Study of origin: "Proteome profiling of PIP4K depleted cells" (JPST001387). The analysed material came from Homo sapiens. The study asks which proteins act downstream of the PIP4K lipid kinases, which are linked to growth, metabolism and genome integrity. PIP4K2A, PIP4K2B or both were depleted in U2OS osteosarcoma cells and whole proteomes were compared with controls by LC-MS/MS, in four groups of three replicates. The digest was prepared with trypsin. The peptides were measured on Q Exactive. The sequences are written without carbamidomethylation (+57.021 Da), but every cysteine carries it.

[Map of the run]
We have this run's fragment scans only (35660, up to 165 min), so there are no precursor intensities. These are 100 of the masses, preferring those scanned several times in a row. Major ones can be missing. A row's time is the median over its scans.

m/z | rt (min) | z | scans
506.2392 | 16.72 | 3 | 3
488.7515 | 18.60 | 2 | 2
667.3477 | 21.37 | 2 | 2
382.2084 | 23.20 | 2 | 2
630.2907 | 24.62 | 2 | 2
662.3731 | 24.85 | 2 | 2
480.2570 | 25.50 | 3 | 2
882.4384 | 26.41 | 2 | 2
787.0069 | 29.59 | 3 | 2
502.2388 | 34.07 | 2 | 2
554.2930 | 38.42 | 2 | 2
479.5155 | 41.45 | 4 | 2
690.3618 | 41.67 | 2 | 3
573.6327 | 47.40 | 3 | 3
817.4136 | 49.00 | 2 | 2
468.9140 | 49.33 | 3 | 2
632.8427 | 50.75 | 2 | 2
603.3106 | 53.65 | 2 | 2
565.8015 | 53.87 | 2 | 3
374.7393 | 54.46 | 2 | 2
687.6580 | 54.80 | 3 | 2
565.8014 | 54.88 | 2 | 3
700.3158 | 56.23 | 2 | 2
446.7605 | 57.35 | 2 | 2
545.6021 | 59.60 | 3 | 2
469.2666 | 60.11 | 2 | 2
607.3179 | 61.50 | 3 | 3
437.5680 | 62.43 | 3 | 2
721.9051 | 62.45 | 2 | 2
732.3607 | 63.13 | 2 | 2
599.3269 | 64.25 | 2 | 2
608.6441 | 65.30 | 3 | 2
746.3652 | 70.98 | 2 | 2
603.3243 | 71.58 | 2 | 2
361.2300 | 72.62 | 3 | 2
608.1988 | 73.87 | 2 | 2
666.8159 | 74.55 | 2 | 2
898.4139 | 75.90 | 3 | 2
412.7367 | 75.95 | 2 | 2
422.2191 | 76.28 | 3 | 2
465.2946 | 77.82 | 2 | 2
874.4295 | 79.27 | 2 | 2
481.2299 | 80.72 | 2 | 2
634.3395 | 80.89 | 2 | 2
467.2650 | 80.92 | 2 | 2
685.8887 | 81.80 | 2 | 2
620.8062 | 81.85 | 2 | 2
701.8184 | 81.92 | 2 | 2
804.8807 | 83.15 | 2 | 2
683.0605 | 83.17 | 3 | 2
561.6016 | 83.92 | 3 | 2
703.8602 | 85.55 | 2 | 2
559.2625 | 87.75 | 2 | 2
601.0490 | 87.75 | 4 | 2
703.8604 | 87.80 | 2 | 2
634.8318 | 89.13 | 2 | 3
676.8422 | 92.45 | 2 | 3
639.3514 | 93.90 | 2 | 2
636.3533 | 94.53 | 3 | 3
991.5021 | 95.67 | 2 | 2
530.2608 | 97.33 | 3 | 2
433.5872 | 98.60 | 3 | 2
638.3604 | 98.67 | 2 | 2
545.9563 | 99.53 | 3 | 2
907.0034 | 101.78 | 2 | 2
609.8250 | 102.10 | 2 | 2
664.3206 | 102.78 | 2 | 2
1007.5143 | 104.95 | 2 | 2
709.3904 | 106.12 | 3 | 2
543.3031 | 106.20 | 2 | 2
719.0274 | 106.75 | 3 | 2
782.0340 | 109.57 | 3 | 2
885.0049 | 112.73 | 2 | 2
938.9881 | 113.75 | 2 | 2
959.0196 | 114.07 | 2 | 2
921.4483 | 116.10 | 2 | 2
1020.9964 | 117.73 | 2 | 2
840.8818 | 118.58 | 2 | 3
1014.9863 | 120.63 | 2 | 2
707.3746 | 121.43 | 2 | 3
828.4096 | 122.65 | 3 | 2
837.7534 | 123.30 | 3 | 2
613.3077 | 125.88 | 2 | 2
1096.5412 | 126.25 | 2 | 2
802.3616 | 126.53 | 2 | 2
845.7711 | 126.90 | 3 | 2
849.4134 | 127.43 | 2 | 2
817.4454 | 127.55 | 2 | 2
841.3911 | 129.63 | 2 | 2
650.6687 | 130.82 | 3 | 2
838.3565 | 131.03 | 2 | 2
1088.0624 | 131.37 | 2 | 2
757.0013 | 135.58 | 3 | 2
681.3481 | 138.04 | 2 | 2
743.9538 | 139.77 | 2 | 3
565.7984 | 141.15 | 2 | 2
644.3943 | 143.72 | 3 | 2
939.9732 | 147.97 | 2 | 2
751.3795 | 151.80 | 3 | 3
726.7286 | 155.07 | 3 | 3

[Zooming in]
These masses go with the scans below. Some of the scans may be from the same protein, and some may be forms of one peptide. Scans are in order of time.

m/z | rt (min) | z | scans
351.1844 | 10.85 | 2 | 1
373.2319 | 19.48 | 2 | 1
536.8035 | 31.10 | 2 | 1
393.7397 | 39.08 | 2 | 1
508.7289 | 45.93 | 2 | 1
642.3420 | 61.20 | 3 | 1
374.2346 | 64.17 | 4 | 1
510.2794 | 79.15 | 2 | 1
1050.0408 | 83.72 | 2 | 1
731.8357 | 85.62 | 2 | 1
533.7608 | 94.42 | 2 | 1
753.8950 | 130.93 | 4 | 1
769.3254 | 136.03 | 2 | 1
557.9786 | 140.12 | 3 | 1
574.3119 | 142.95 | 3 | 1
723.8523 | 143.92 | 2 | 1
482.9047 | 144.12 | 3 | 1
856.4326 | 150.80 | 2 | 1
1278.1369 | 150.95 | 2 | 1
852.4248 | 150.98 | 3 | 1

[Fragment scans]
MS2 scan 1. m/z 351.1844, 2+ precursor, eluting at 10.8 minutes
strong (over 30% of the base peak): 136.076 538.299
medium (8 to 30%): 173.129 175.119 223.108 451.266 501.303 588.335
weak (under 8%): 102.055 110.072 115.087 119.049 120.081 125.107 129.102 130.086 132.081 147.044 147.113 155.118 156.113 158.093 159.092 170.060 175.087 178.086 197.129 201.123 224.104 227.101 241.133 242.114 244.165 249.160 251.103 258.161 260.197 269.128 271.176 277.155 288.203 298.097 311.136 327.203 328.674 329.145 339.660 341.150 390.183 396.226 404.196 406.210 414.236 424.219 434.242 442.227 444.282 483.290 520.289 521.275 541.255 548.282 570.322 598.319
Putative peptide: TPVGGDR 0.80; something unlisted 0.20
Protein: Synaptotagmin-like protein 4 (SYTL4, Q96C24), if the peptide is right
Fragment ions: {"y_1-NH3": 158.093, "y_1": 175.119, "y_4": 404.196}

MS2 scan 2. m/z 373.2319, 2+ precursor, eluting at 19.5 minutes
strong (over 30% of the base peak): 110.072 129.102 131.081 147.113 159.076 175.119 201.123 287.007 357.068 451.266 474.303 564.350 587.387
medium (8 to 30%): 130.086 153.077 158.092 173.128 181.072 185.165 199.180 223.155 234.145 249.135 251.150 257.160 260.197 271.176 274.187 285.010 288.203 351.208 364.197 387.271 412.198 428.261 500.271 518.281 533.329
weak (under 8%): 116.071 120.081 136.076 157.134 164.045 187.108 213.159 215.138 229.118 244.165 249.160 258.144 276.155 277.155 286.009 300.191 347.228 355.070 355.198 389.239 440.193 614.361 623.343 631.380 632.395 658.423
Putative peptide: SALSIVR 0.99
Protein: Dual specificity protein phosphatase 3 (DUSP3, P51452)
Fragment ions: {"a_2": 131.081, "y_1-NH3": 158.092, "b_2": 159.076, "y_1": 175.119, "a_3": 244.165, "y_2-NH3": 257.160, "y_2": 274.187, "internal SIV": 300.191, "y_3": 387.271, "y_4": 474.303, "y_5": 587.387, "y_6": 658.423}

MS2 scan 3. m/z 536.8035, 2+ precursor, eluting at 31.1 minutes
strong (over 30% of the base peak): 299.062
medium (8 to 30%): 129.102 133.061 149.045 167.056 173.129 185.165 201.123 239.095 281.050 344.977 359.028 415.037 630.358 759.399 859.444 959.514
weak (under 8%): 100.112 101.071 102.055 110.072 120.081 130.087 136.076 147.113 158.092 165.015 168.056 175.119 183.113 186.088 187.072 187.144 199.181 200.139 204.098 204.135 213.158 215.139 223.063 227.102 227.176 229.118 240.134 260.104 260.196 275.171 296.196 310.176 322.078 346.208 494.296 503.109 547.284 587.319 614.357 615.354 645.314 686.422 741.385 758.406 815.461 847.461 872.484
Putative peptide: ISIEGNIAAGK 0.99
Protein: Deoxycytidine kinase (DCK, P27707)
Fragment ions: {"immonium E": 102.055, "y_1-H2O": 129.102, "y_1-NH3": 130.087, "y_1": 147.113, "a_2": 173.129, "b_2-H2O": 183.113, "b_2": 201.123, "y_2": 204.135, "y_3": 275.171, "b_3-H2O": 296.196, "y_4": 346.208, "y_7": 630.358, "y_8-H2O": 741.385, "y_8": 759.399, "y_9": 872.484, "y_10": 959.514}

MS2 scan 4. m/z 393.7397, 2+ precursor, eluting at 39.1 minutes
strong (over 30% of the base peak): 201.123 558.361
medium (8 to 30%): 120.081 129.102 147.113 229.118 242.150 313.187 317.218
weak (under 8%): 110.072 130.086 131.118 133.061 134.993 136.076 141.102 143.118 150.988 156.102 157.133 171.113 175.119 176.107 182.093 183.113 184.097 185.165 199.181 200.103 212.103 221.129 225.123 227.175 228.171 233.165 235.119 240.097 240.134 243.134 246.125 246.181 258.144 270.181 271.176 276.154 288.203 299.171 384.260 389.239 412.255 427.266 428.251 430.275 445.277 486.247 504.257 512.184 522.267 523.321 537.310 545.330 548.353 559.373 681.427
Putative peptide: DILQAVK 0.99
Protein: Protein Niban 2 (NIBAN2, Q96TA1)
Fragment ions: {"y_1-H2O": 129.102, "y_1-NH3": 130.086, "internal AV-CO": 143.118, "y_1": 147.113, "internal AV": 171.113, "internal IL-CO": 199.181, "internal QA": 200.103, "a_2": 201.123, "internal IL": 227.175, "y_2-H2O": 228.171, "b_2": 229.118, "internal LQ": 242.150, "y_2": 246.181, "internal QAV": 299.171, "internal LQA": 313.187, "y_3": 317.218, "internal LQAV": 412.255, "y_4-H2O": 427.266, "y_4-NH3": 428.251, "y_4": 445.277, "y_5": 558.361}

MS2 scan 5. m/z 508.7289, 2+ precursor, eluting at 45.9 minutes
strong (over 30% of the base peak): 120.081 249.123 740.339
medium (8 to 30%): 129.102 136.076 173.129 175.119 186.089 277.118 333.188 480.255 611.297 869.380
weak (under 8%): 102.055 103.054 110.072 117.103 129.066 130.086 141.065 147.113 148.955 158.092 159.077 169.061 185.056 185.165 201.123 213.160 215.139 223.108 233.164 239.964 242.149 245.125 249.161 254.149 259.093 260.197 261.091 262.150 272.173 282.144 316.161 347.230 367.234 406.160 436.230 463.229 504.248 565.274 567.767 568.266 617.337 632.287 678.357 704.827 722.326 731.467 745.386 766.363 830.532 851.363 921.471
Putative peptide: FEEMFASR 0.99
Protein: RNA guanine-N7 methyltransferase activating subunit (RAMAC, Q9BTL3) (or a close relative)
Fragment ions: {"immonium E": 102.055, "immonium F": 120.081, "internal AS-H2O": 141.065, "y_1-NH3": 158.092, "internal AS": 159.077, "y_1": 175.119, "y_2-NH3": 245.125, "a_2": 249.123, "internal EE": 259.093, "internal EM": 261.091, "y_2": 262.150, "b_2": 277.118, "y_3-NH3": 316.161, "y_3": 333.188, "b_3": 406.160, "y_4-NH3": 463.229, "y_4": 480.255, "y_5": 611.297, "y_6-H2O": 722.326, "y_6": 740.339, "y_7-H2O": 851.363, "y_7": 869.380}

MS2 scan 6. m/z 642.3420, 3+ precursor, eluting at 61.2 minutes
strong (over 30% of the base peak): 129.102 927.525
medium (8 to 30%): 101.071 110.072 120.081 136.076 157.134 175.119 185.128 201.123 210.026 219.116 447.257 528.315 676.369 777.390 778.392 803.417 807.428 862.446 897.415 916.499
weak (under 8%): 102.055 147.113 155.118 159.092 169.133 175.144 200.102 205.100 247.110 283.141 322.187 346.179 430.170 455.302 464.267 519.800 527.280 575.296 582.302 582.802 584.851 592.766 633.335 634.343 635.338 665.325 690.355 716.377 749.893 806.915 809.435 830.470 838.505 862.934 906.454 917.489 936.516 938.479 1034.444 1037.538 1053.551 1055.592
Putative peptide: IAQNFGLQHLSSGHFLR 0.99
Protein: Adenylate kinase 4, mitochondrial (AK4, P27144)
Fragment ions: {"immonium Q": 101.071, "immonium H": 110.072, "immonium F": 120.081, "a_2": 157.134, "y_1": 175.119, "b_2": 185.128, "y_9^2": 527.280, "y_10-H2O^2": 582.302, "y_10-NH3^2": 582.802, "y_12^2": 676.369, "y_6": 716.377, "y_13^2": 749.893, "y_7": 803.417, "y_14^2": 806.915, "y_15-NH3^2": 862.446, "y_16^2": 906.454, "y_8": 916.499, "y_9": 1053.551}

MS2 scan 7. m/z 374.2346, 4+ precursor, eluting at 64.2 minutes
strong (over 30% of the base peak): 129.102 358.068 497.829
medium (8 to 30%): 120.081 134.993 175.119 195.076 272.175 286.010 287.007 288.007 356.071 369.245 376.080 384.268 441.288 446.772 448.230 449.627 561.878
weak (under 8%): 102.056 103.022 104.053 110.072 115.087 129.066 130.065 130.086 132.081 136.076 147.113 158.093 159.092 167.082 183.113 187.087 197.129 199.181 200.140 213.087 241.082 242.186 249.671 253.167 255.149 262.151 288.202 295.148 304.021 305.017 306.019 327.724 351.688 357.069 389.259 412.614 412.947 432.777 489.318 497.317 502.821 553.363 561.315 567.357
Putative peptide: EELKLNIRPLLR 0.99
Protein: 116 kDa U5 small nuclear ribonucleoprotein component (EFTUD2, Q15029)
Fragment ions: {"a_1": 102.056, "y_1-NH3": 158.093, "y_1": 175.119, "b_2-H2O": 241.082, "y_4^2": 249.671, "y_2": 288.202, "y_5^2": 327.724, "y_6^2": 384.268, "y_10^3": 412.614, "y_10^3+i": 412.947, "y_7-NH3^2": 432.777, "y_7^2": 441.288, "y_8-NH3^2": 489.318, "internal LNIR": 497.317, "y_8^2": 497.829, "y_9-NH3^2": 553.363, "y_9^2": 561.878}

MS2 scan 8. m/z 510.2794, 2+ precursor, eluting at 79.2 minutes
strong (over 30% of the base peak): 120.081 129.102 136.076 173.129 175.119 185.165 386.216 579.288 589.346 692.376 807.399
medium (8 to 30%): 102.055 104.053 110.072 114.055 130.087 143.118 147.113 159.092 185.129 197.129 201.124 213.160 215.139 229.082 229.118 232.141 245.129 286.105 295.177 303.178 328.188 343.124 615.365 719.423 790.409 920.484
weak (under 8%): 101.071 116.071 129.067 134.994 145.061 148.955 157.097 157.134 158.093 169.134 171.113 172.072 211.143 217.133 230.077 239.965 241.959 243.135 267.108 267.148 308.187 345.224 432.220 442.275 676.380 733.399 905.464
Putative peptide: VLDIFEQR 0.99
Protein: Rho guanine nucleotide exchange factor 40 (ARHGEF40, Q8TER5)
Fragment ions: {"immonium Q": 101.071, "immonium E": 102.055, "immonium F": 120.081, "y_1-NH3": 158.093, "y_1": 175.119, "a_2": 185.165, "b_2": 213.160, "y_2": 303.178, "b_3": 328.188, "y_3": 432.220, "y_4": 579.288, "y_5": 692.376, "y_6": 807.399, "y_7": 920.484}

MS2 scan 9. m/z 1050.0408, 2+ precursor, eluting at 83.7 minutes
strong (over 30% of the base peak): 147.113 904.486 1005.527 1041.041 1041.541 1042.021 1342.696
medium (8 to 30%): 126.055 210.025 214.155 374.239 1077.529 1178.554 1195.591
Putative peptide: QLASEDISHITPTQGFNIK 0.90
Protein: ADP-ribosylation factor-like protein 3 (ARL3, P36405)
Fragment ions: {"y_1": 147.113, "a_2": 214.155, "y_3": 374.239, "y_8": 904.486, "y_9": 1005.527, "precursor-H2O^2": 1041.041, "b_10-NH3": 1077.529, "b_11-NH3": 1178.554, "b_11": 1195.591, "y_12": 1342.696}

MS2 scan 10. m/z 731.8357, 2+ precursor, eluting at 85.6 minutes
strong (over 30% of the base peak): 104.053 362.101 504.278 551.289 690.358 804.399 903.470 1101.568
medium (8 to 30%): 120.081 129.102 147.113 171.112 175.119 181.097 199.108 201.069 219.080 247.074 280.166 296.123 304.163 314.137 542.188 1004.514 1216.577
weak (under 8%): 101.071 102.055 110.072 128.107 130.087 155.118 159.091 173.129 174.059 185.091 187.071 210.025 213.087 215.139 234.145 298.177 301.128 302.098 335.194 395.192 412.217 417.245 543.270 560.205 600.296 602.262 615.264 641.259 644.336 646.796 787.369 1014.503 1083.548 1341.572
Putative peptide: MDDPTVNWSIER 0.99
Protein: Eukaryotic peptide chain release factor GTP-binding subunit ERF3B (GSPT2, Q8IYD1)
Fragment ions: {"immonium E": 102.055, "immonium M": 104.053, "immonium W": 159.091, "internal PT-CO": 171.112, "y_1": 175.119, "internal PT-H2O": 181.097, "internal DP-CO": 185.091, "internal PT": 199.108, "internal DP": 213.087, "a_2": 219.080, "b_2": 247.074, "internal PTV-H2O": 280.166, "internal DPT-H2O": 296.123, "internal PTV": 298.177, "internal NW": 301.128, "y_2": 304.163, "internal DPT": 314.137, "b_3": 362.101, "internal PTVN": 412.217, "y_3": 417.245, "y_4": 504.278, "b_5-H2O": 542.188, "y_9^2": 551.289, "b_5": 560.205, "b_6-H2O": 641.259, "y_5": 690.358, "y_6-NH3": 787.369, "y_6": 804.399, "y_7": 903.470, "y_8": 1004.514, "y_9": 1101.568}

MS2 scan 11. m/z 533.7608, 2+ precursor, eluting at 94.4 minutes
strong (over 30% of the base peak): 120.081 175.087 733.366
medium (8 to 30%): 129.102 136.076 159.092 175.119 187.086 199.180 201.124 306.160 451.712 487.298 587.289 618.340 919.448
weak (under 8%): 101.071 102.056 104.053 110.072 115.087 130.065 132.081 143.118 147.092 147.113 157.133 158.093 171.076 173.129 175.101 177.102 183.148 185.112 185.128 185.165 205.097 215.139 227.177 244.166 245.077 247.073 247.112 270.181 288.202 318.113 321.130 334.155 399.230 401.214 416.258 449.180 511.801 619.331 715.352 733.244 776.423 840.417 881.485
Putative peptide: FWDMAQLR 0.99
Protein: WD repeat-containing protein 55 (WDR55, Q9H6Y2)
Fragment ions: {"immonium Q": 101.071, "immonium M": 104.053, "immonium F": 120.081, "y_1-NH3": 158.093, "immonium W": 159.092, "y_1": 175.119, "internal DM": 247.073, "y_2": 288.202, "a_2": 306.160, "internal DMA": 318.113, "b_2": 334.155, "y_3-NH3": 399.230, "y_3": 416.258, "b_3": 449.180, "y_7-NH3^2": 451.712, "y_4": 487.298, "y_5": 618.340, "y_6-H2O": 715.352, "y_6": 733.366, "y_7": 919.448}

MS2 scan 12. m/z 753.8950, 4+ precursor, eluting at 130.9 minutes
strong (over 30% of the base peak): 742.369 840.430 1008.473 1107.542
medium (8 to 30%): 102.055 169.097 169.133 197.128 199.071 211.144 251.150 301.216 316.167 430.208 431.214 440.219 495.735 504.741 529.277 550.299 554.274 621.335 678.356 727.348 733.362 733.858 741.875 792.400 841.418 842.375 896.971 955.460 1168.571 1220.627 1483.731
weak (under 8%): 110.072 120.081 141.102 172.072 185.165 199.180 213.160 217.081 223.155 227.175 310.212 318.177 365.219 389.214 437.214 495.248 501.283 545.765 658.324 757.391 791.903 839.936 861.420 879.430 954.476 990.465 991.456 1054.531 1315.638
Putative peptide: no reliable match

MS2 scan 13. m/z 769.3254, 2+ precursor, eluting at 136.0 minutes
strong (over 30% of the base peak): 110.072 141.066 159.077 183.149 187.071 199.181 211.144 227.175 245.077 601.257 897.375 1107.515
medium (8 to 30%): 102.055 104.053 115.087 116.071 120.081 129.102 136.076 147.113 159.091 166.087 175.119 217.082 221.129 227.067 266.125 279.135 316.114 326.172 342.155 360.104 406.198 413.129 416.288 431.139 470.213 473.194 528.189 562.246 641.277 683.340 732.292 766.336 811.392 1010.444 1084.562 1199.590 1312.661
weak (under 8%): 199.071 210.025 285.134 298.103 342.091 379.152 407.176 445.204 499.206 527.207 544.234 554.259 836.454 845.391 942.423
Putative peptide: ADEDPIMGFHQMF 0.99
Protein: Nuclear transport factor 2 (NUTF2, P61970)
Fragment ions: {"immonium E": 102.055, "immonium M": 104.053, "immonium H": 110.072, "immonium F": 120.081, "a_2": 159.077, "y_1": 166.087, "b_2": 187.071, "b_3-H2O": 298.103, "b_3": 316.114, "internal DPI": 326.172, "internal DED-H2O": 342.091, "internal GFH": 342.155, "internal DED": 360.104, "y_3-H2O": 407.176, "b_4-H2O": 413.129, "b_4": 431.139, "internal GFHQ": 470.213, "internal MGFH": 473.194, "b_5": 528.189, "y_4-H2O": 544.234, "y_9^2": 554.259, "y_4": 562.246, "b_6": 641.277, "y_6": 766.336, "y_7": 897.375, "y_9": 1107.515}

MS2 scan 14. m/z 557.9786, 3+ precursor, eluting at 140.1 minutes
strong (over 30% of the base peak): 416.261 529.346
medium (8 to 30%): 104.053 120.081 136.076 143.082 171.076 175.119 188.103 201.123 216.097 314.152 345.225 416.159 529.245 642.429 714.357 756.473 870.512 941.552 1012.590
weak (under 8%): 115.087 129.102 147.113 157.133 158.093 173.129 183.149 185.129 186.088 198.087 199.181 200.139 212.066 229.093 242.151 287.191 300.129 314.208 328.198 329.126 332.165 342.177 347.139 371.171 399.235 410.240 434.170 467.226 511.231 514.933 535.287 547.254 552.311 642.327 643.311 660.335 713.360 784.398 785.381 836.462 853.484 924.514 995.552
Putative peptide: NTMSLLAANNLLAGLR 0.99
Protein: Glyoxylate reductase/hydroxypyruvate reductase (GRHPR, Q9UBQ7)
Fragment ions: {"immonium M": 104.053, "internal AA-CO": 115.087, "internal AA": 143.082, "internal LA-CO": 157.133, "y_1-NH3": 158.093, "internal SL-CO": 173.129, "y_1": 175.119, "internal LA": 185.129, "internal AN": 186.088, "a_2": 188.103, "b_2-H2O": 198.087, "internal SL": 201.123, "b_2": 216.097, "internal NN": 229.093, "internal LAG": 242.151, "internal ANN": 300.129, "internal MSL-H2O": 314.152, "internal SLL": 314.208, "y_3-NH3": 328.198, "b_3-H2O": 329.126, "internal MSL": 332.165, "internal NNL": 342.177, "y_3": 345.225, "b_3": 347.139, "y_4-NH3": 399.235, "b_4-H2O": 416.159, "y_4": 416.261, "b_4": 434.170, "b_5-H2O": 529.245, "y_5": 529.346, "b_5": 547.254, "b_6-H2O": 642.327, "y_6": 642.429, "b_6-NH3": 643.311, "b_6": 660.335, "b_7-H2O": 713.360, "y_7": 756.473, "b_8-H2O": 784.398, "b_8-NH3": 785.381, "precursor^2": 836.462, "y_8-NH3": 853.484, "y_8": 870.512, "y_9": 941.552, "y_10": 1012.590}

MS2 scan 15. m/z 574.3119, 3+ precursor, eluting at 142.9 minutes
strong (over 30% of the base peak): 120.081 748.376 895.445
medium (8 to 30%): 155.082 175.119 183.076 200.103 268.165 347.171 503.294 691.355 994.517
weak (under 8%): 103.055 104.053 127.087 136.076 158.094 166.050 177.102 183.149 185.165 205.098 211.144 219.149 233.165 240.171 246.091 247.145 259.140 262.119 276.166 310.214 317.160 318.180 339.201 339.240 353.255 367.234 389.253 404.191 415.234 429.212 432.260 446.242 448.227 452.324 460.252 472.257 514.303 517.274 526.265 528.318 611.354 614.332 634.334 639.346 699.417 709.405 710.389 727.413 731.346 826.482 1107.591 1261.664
Putative peptide: AQFIGPLVFGGMNLTR 0.99
Protein: Phosducin-like protein 3 (PDCL3, Q9H2J4)
Fragment ions: {"immonium M": 104.053, "immonium F": 120.081, "internal GP-CO": 127.087, "internal GP": 155.082, "y_1-NH3": 158.094, "y_1": 175.119, "internal FG-CO": 177.102, "b_2-NH3": 183.076, "internal PL-CO": 183.149, "b_2": 200.103, "internal FG": 205.098, "internal PL": 211.144, "internal VF-CO": 219.149, "internal MN": 246.091, "internal VF": 247.145, "y_2-NH3": 259.140, "internal FGG": 262.119, "internal IGP": 268.165, "y_2": 276.166, "internal PLV": 310.214, "internal FIG": 318.180, "b_3": 347.171, "internal GPLV": 367.234, "y_3": 389.253, "internal FIGP": 415.234, "a_4": 432.260, "internal QFIG": 446.242, "y_8^2": 448.227, "b_4": 460.252, "y_4": 503.294, "internal PLVFG": 514.303, "b_5": 517.274, "b_6": 614.332, "y_5": 634.334, "y_6": 691.355, "a_7": 699.417, "b_7-H2O": 709.405, "b_7-NH3": 710.389, "b_7": 727.413, "y_7-NH3": 731.346, "y_7": 748.376, "b_8": 826.482, "y_8": 895.445, "y_9": 994.517, "y_10": 1107.591, "y_12": 1261.664}

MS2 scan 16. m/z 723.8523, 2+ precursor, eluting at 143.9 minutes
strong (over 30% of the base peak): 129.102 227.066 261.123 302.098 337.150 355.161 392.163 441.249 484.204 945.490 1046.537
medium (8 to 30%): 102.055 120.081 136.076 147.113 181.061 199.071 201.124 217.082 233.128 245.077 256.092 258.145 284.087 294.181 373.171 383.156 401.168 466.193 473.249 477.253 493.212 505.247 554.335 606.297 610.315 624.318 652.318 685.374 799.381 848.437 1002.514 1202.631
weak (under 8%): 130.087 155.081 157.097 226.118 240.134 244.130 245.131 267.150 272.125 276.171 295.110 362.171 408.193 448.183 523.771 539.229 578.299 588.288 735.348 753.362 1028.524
Putative peptide: EDGVTPYMIFFK 0.99
Protein: Translationally-controlled tumor protein (TPT1, P13693)
Fragment ions: {"a_1": 102.055, "immonium F": 120.081, "y_1-H2O": 129.102, "y_1-NH3": 130.087, "immonium Y": 136.076, "y_1": 147.113, "internal GV": 157.097, "internal VT": 201.124, "a_2": 217.082, "b_2-H2O": 227.066, "internal PY-CO": 233.128, "internal GVT-H2O": 240.134, "b_2": 245.077, "internal MI": 245.131, "internal GVT": 258.145, "internal PY": 261.123, "internal DGV": 272.125, "y_2-H2O": 276.171, "b_3-H2O": 284.087, "y_2": 294.181, "internal YM": 295.110, "b_3": 302.098, "internal TPY": 362.171, "a_4": 373.171, "b_4-H2O": 383.156, "internal PYM": 392.163, "b_4": 401.168, "internal YMI": 408.193, "y_3": 441.249, "y_7^2": 473.249, "b_5-H2O": 484.204, "internal TPYM": 493.212, "internal PYMI": 505.247, "y_8^2": 523.771, "y_4": 554.335, "internal PYMIF": 652.318, "y_5": 685.374, "internal PYMIFF": 799.381, "y_6": 848.437, "y_7": 945.490, "y_8-H2O": 1028.524, "y_8": 1046.537, "y_10": 1202.631}

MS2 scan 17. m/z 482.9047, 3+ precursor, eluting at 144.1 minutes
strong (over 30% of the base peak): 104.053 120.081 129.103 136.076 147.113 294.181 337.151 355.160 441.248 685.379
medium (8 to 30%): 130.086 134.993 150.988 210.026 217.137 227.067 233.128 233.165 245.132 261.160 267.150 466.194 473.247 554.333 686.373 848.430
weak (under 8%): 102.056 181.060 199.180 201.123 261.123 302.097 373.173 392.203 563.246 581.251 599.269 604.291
The same neutral mass as scan 16, in a different charge state and at about the same time. Recurring here: scan 16's b_3, y_1, y_2, y_3, y_4, y_5, y_6 and y_7^2.
Putative peptide: EDGVTPYMIFFK 0.99
Protein: Translationally-controlled tumor protein (TPT1, P13693)
Fragment ions: {"a_1": 102.056, "immonium M": 104.053, "immonium F": 120.081, "y_1-H2O": 129.103, "y_1-NH3": 130.086, "immonium Y": 136.076, "y_1": 147.113, "internal VT": 201.123, "internal MI-CO": 217.137, "b_2-H2O": 227.067, "internal PY-CO": 233.128, "internal IF-CO": 233.165, "internal MI": 245.132, "internal PY": 261.123, "internal IF": 261.160, "y_2": 294.181, "b_3": 302.097, "internal DGVT": 373.173, "internal MIF": 392.203, "y_3": 441.248, "y_7^2": 473.247, "y_4": 554.333, "b_6-H2O": 581.251, "b_6": 599.269, "y_5": 685.379, "y_6": 848.430}

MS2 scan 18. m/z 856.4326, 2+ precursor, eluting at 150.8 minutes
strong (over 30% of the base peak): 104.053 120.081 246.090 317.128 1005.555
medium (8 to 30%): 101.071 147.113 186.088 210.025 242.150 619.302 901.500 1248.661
Putative peptide: MNAFSGVMMLQLLEK 0.90
Protein: Ethylmalonyl-CoA decarboxylase (ECHDC1, Q9NTX5)
Fragment ions: {"immonium Q": 101.071, "immonium M": 104.053, "immonium F": 120.081, "y_1": 147.113, "internal NA": 186.088, "internal LQ": 242.150, "b_2": 246.090, "b_3": 317.128, "y_8": 1005.555, "y_11": 1248.661}

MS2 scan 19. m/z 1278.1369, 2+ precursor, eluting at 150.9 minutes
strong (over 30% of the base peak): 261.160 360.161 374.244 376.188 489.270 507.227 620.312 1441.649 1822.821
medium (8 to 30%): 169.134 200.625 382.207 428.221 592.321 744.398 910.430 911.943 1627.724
Putative peptide: MDIFLLPVANPDGYVYTQTQNR 0.90
Protein: Carboxypeptidase A4 (CPA4, Q9UI42)
Fragment ions: {"internal IF": 261.160, "b_3": 360.161, "internal IFL": 374.244, "internal DIF": 376.188, "internal PVAN": 382.207, "internal DIFL": 489.270, "b_4": 507.227, "a_5": 592.321, "b_5": 620.312, "y_7": 910.430, "y_16^2": 911.943, "y_12": 1441.649}

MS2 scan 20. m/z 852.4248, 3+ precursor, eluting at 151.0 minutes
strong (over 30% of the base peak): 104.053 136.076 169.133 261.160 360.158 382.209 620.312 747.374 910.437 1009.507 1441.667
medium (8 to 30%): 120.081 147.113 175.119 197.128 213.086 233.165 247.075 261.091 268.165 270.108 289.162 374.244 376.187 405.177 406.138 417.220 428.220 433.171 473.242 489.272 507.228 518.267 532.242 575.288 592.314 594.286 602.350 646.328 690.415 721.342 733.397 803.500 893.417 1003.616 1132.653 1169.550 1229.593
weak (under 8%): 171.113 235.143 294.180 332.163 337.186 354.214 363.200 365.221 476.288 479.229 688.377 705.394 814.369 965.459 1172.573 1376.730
Same neutral mass as scan 19, in a different charge state and at about the same time. Recurring here: that scan's b_3, b_4, b_5, y_7 and y_12.
Putative peptide: MDIFLLPVANPDGYVYTQTQNR 0.99
Protein: Carboxypeptidase A4 (CPA4, Q9UI42)
Fragment ions: {"immonium M": 104.053, "immonium F": 120.081, "immonium Y": 136.076, "internal PV-CO": 169.133, "y_1": 175.119, "internal PV": 197.128, "internal PD": 213.086, "internal IF-CO": 233.165, "b_2": 247.075, "internal IF": 261.160, "internal PVA": 268.165, "internal PDG": 270.108, "y_2": 289.162, "a_3": 332.163, "b_3": 360.158, "internal IFL": 374.244, "internal DIF": 376.187, "internal PVAN": 382.209, "y_3": 417.220, "internal PDGY": 433.171, "a_4": 479.229, "internal DIFL": 489.272, "b_4": 507.228, "y_4": 518.267, "internal PDGYV": 532.242, "a_5": 592.314, "internal PVANPD": 594.286, "b_5": 620.312, "y_5": 646.328, "y_12^2": 721.342, "b_6": 733.397, "y_6": 747.374, "y_7-NH3": 893.417, "y_7": 910.437, "y_8": 1009.507, "y_9": 1172.573, "y_10": 1229.593, "y_12": 1441.667}
Likely also present: GLGTDEESILTLLTSR, 2+, precursor 852.95. Ions: b_2 171.113, y_3 363.200, y_6 690.415, y_7 803.500, y_9 1003.616, y_10 1132.653, y_12 1376.730

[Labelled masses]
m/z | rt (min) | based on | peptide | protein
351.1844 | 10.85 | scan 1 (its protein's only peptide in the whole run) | TPVGGDR (uncertain) | SYTL4, if the peptide is right (rests on one peptide)
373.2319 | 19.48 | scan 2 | SALSIVR | DUSP3
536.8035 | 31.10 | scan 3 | ISIEGNIAAGK | DCK
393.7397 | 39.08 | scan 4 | DILQAVK | NIBAN2
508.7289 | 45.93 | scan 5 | FEEMFASR | RAMAC (or a close relative)
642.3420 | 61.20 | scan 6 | IAQNFGLQHLSSGHFLR | AK4
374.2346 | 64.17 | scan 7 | EELKLNIRPLLR | EFTUD2
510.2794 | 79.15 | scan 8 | VLDIFEQR | ARHGEF40
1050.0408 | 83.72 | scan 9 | QLASEDISHITPTQGFNIK | ARL3
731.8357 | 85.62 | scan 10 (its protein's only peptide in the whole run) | MDDPTVNWSIER | GSPT2 (rests on one peptide)
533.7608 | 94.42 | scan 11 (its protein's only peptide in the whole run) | FWDMAQLR | WDR55 (rests on one peptide)
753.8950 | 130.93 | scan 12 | no label | -
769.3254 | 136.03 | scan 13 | ADEDPIMGFHQMF | NUTF2
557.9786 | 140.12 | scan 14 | NTMSLLAANNLLAGLR | GRHPR
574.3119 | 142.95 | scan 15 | AQFIGPLVFGGMNLTR | PDCL3
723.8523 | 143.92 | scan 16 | EDGVTPYMIFFK | TPT1
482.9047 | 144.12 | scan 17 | EDGVTPYMIFFK | TPT1
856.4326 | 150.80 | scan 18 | MNAFSGVMMLQLLEK | ECHDC1
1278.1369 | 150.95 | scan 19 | MDIFLLPVANPDGYVYTQTQNR | CPA4
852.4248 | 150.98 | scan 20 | MDIFLLPVANPDGYVYTQTQNR | CPA4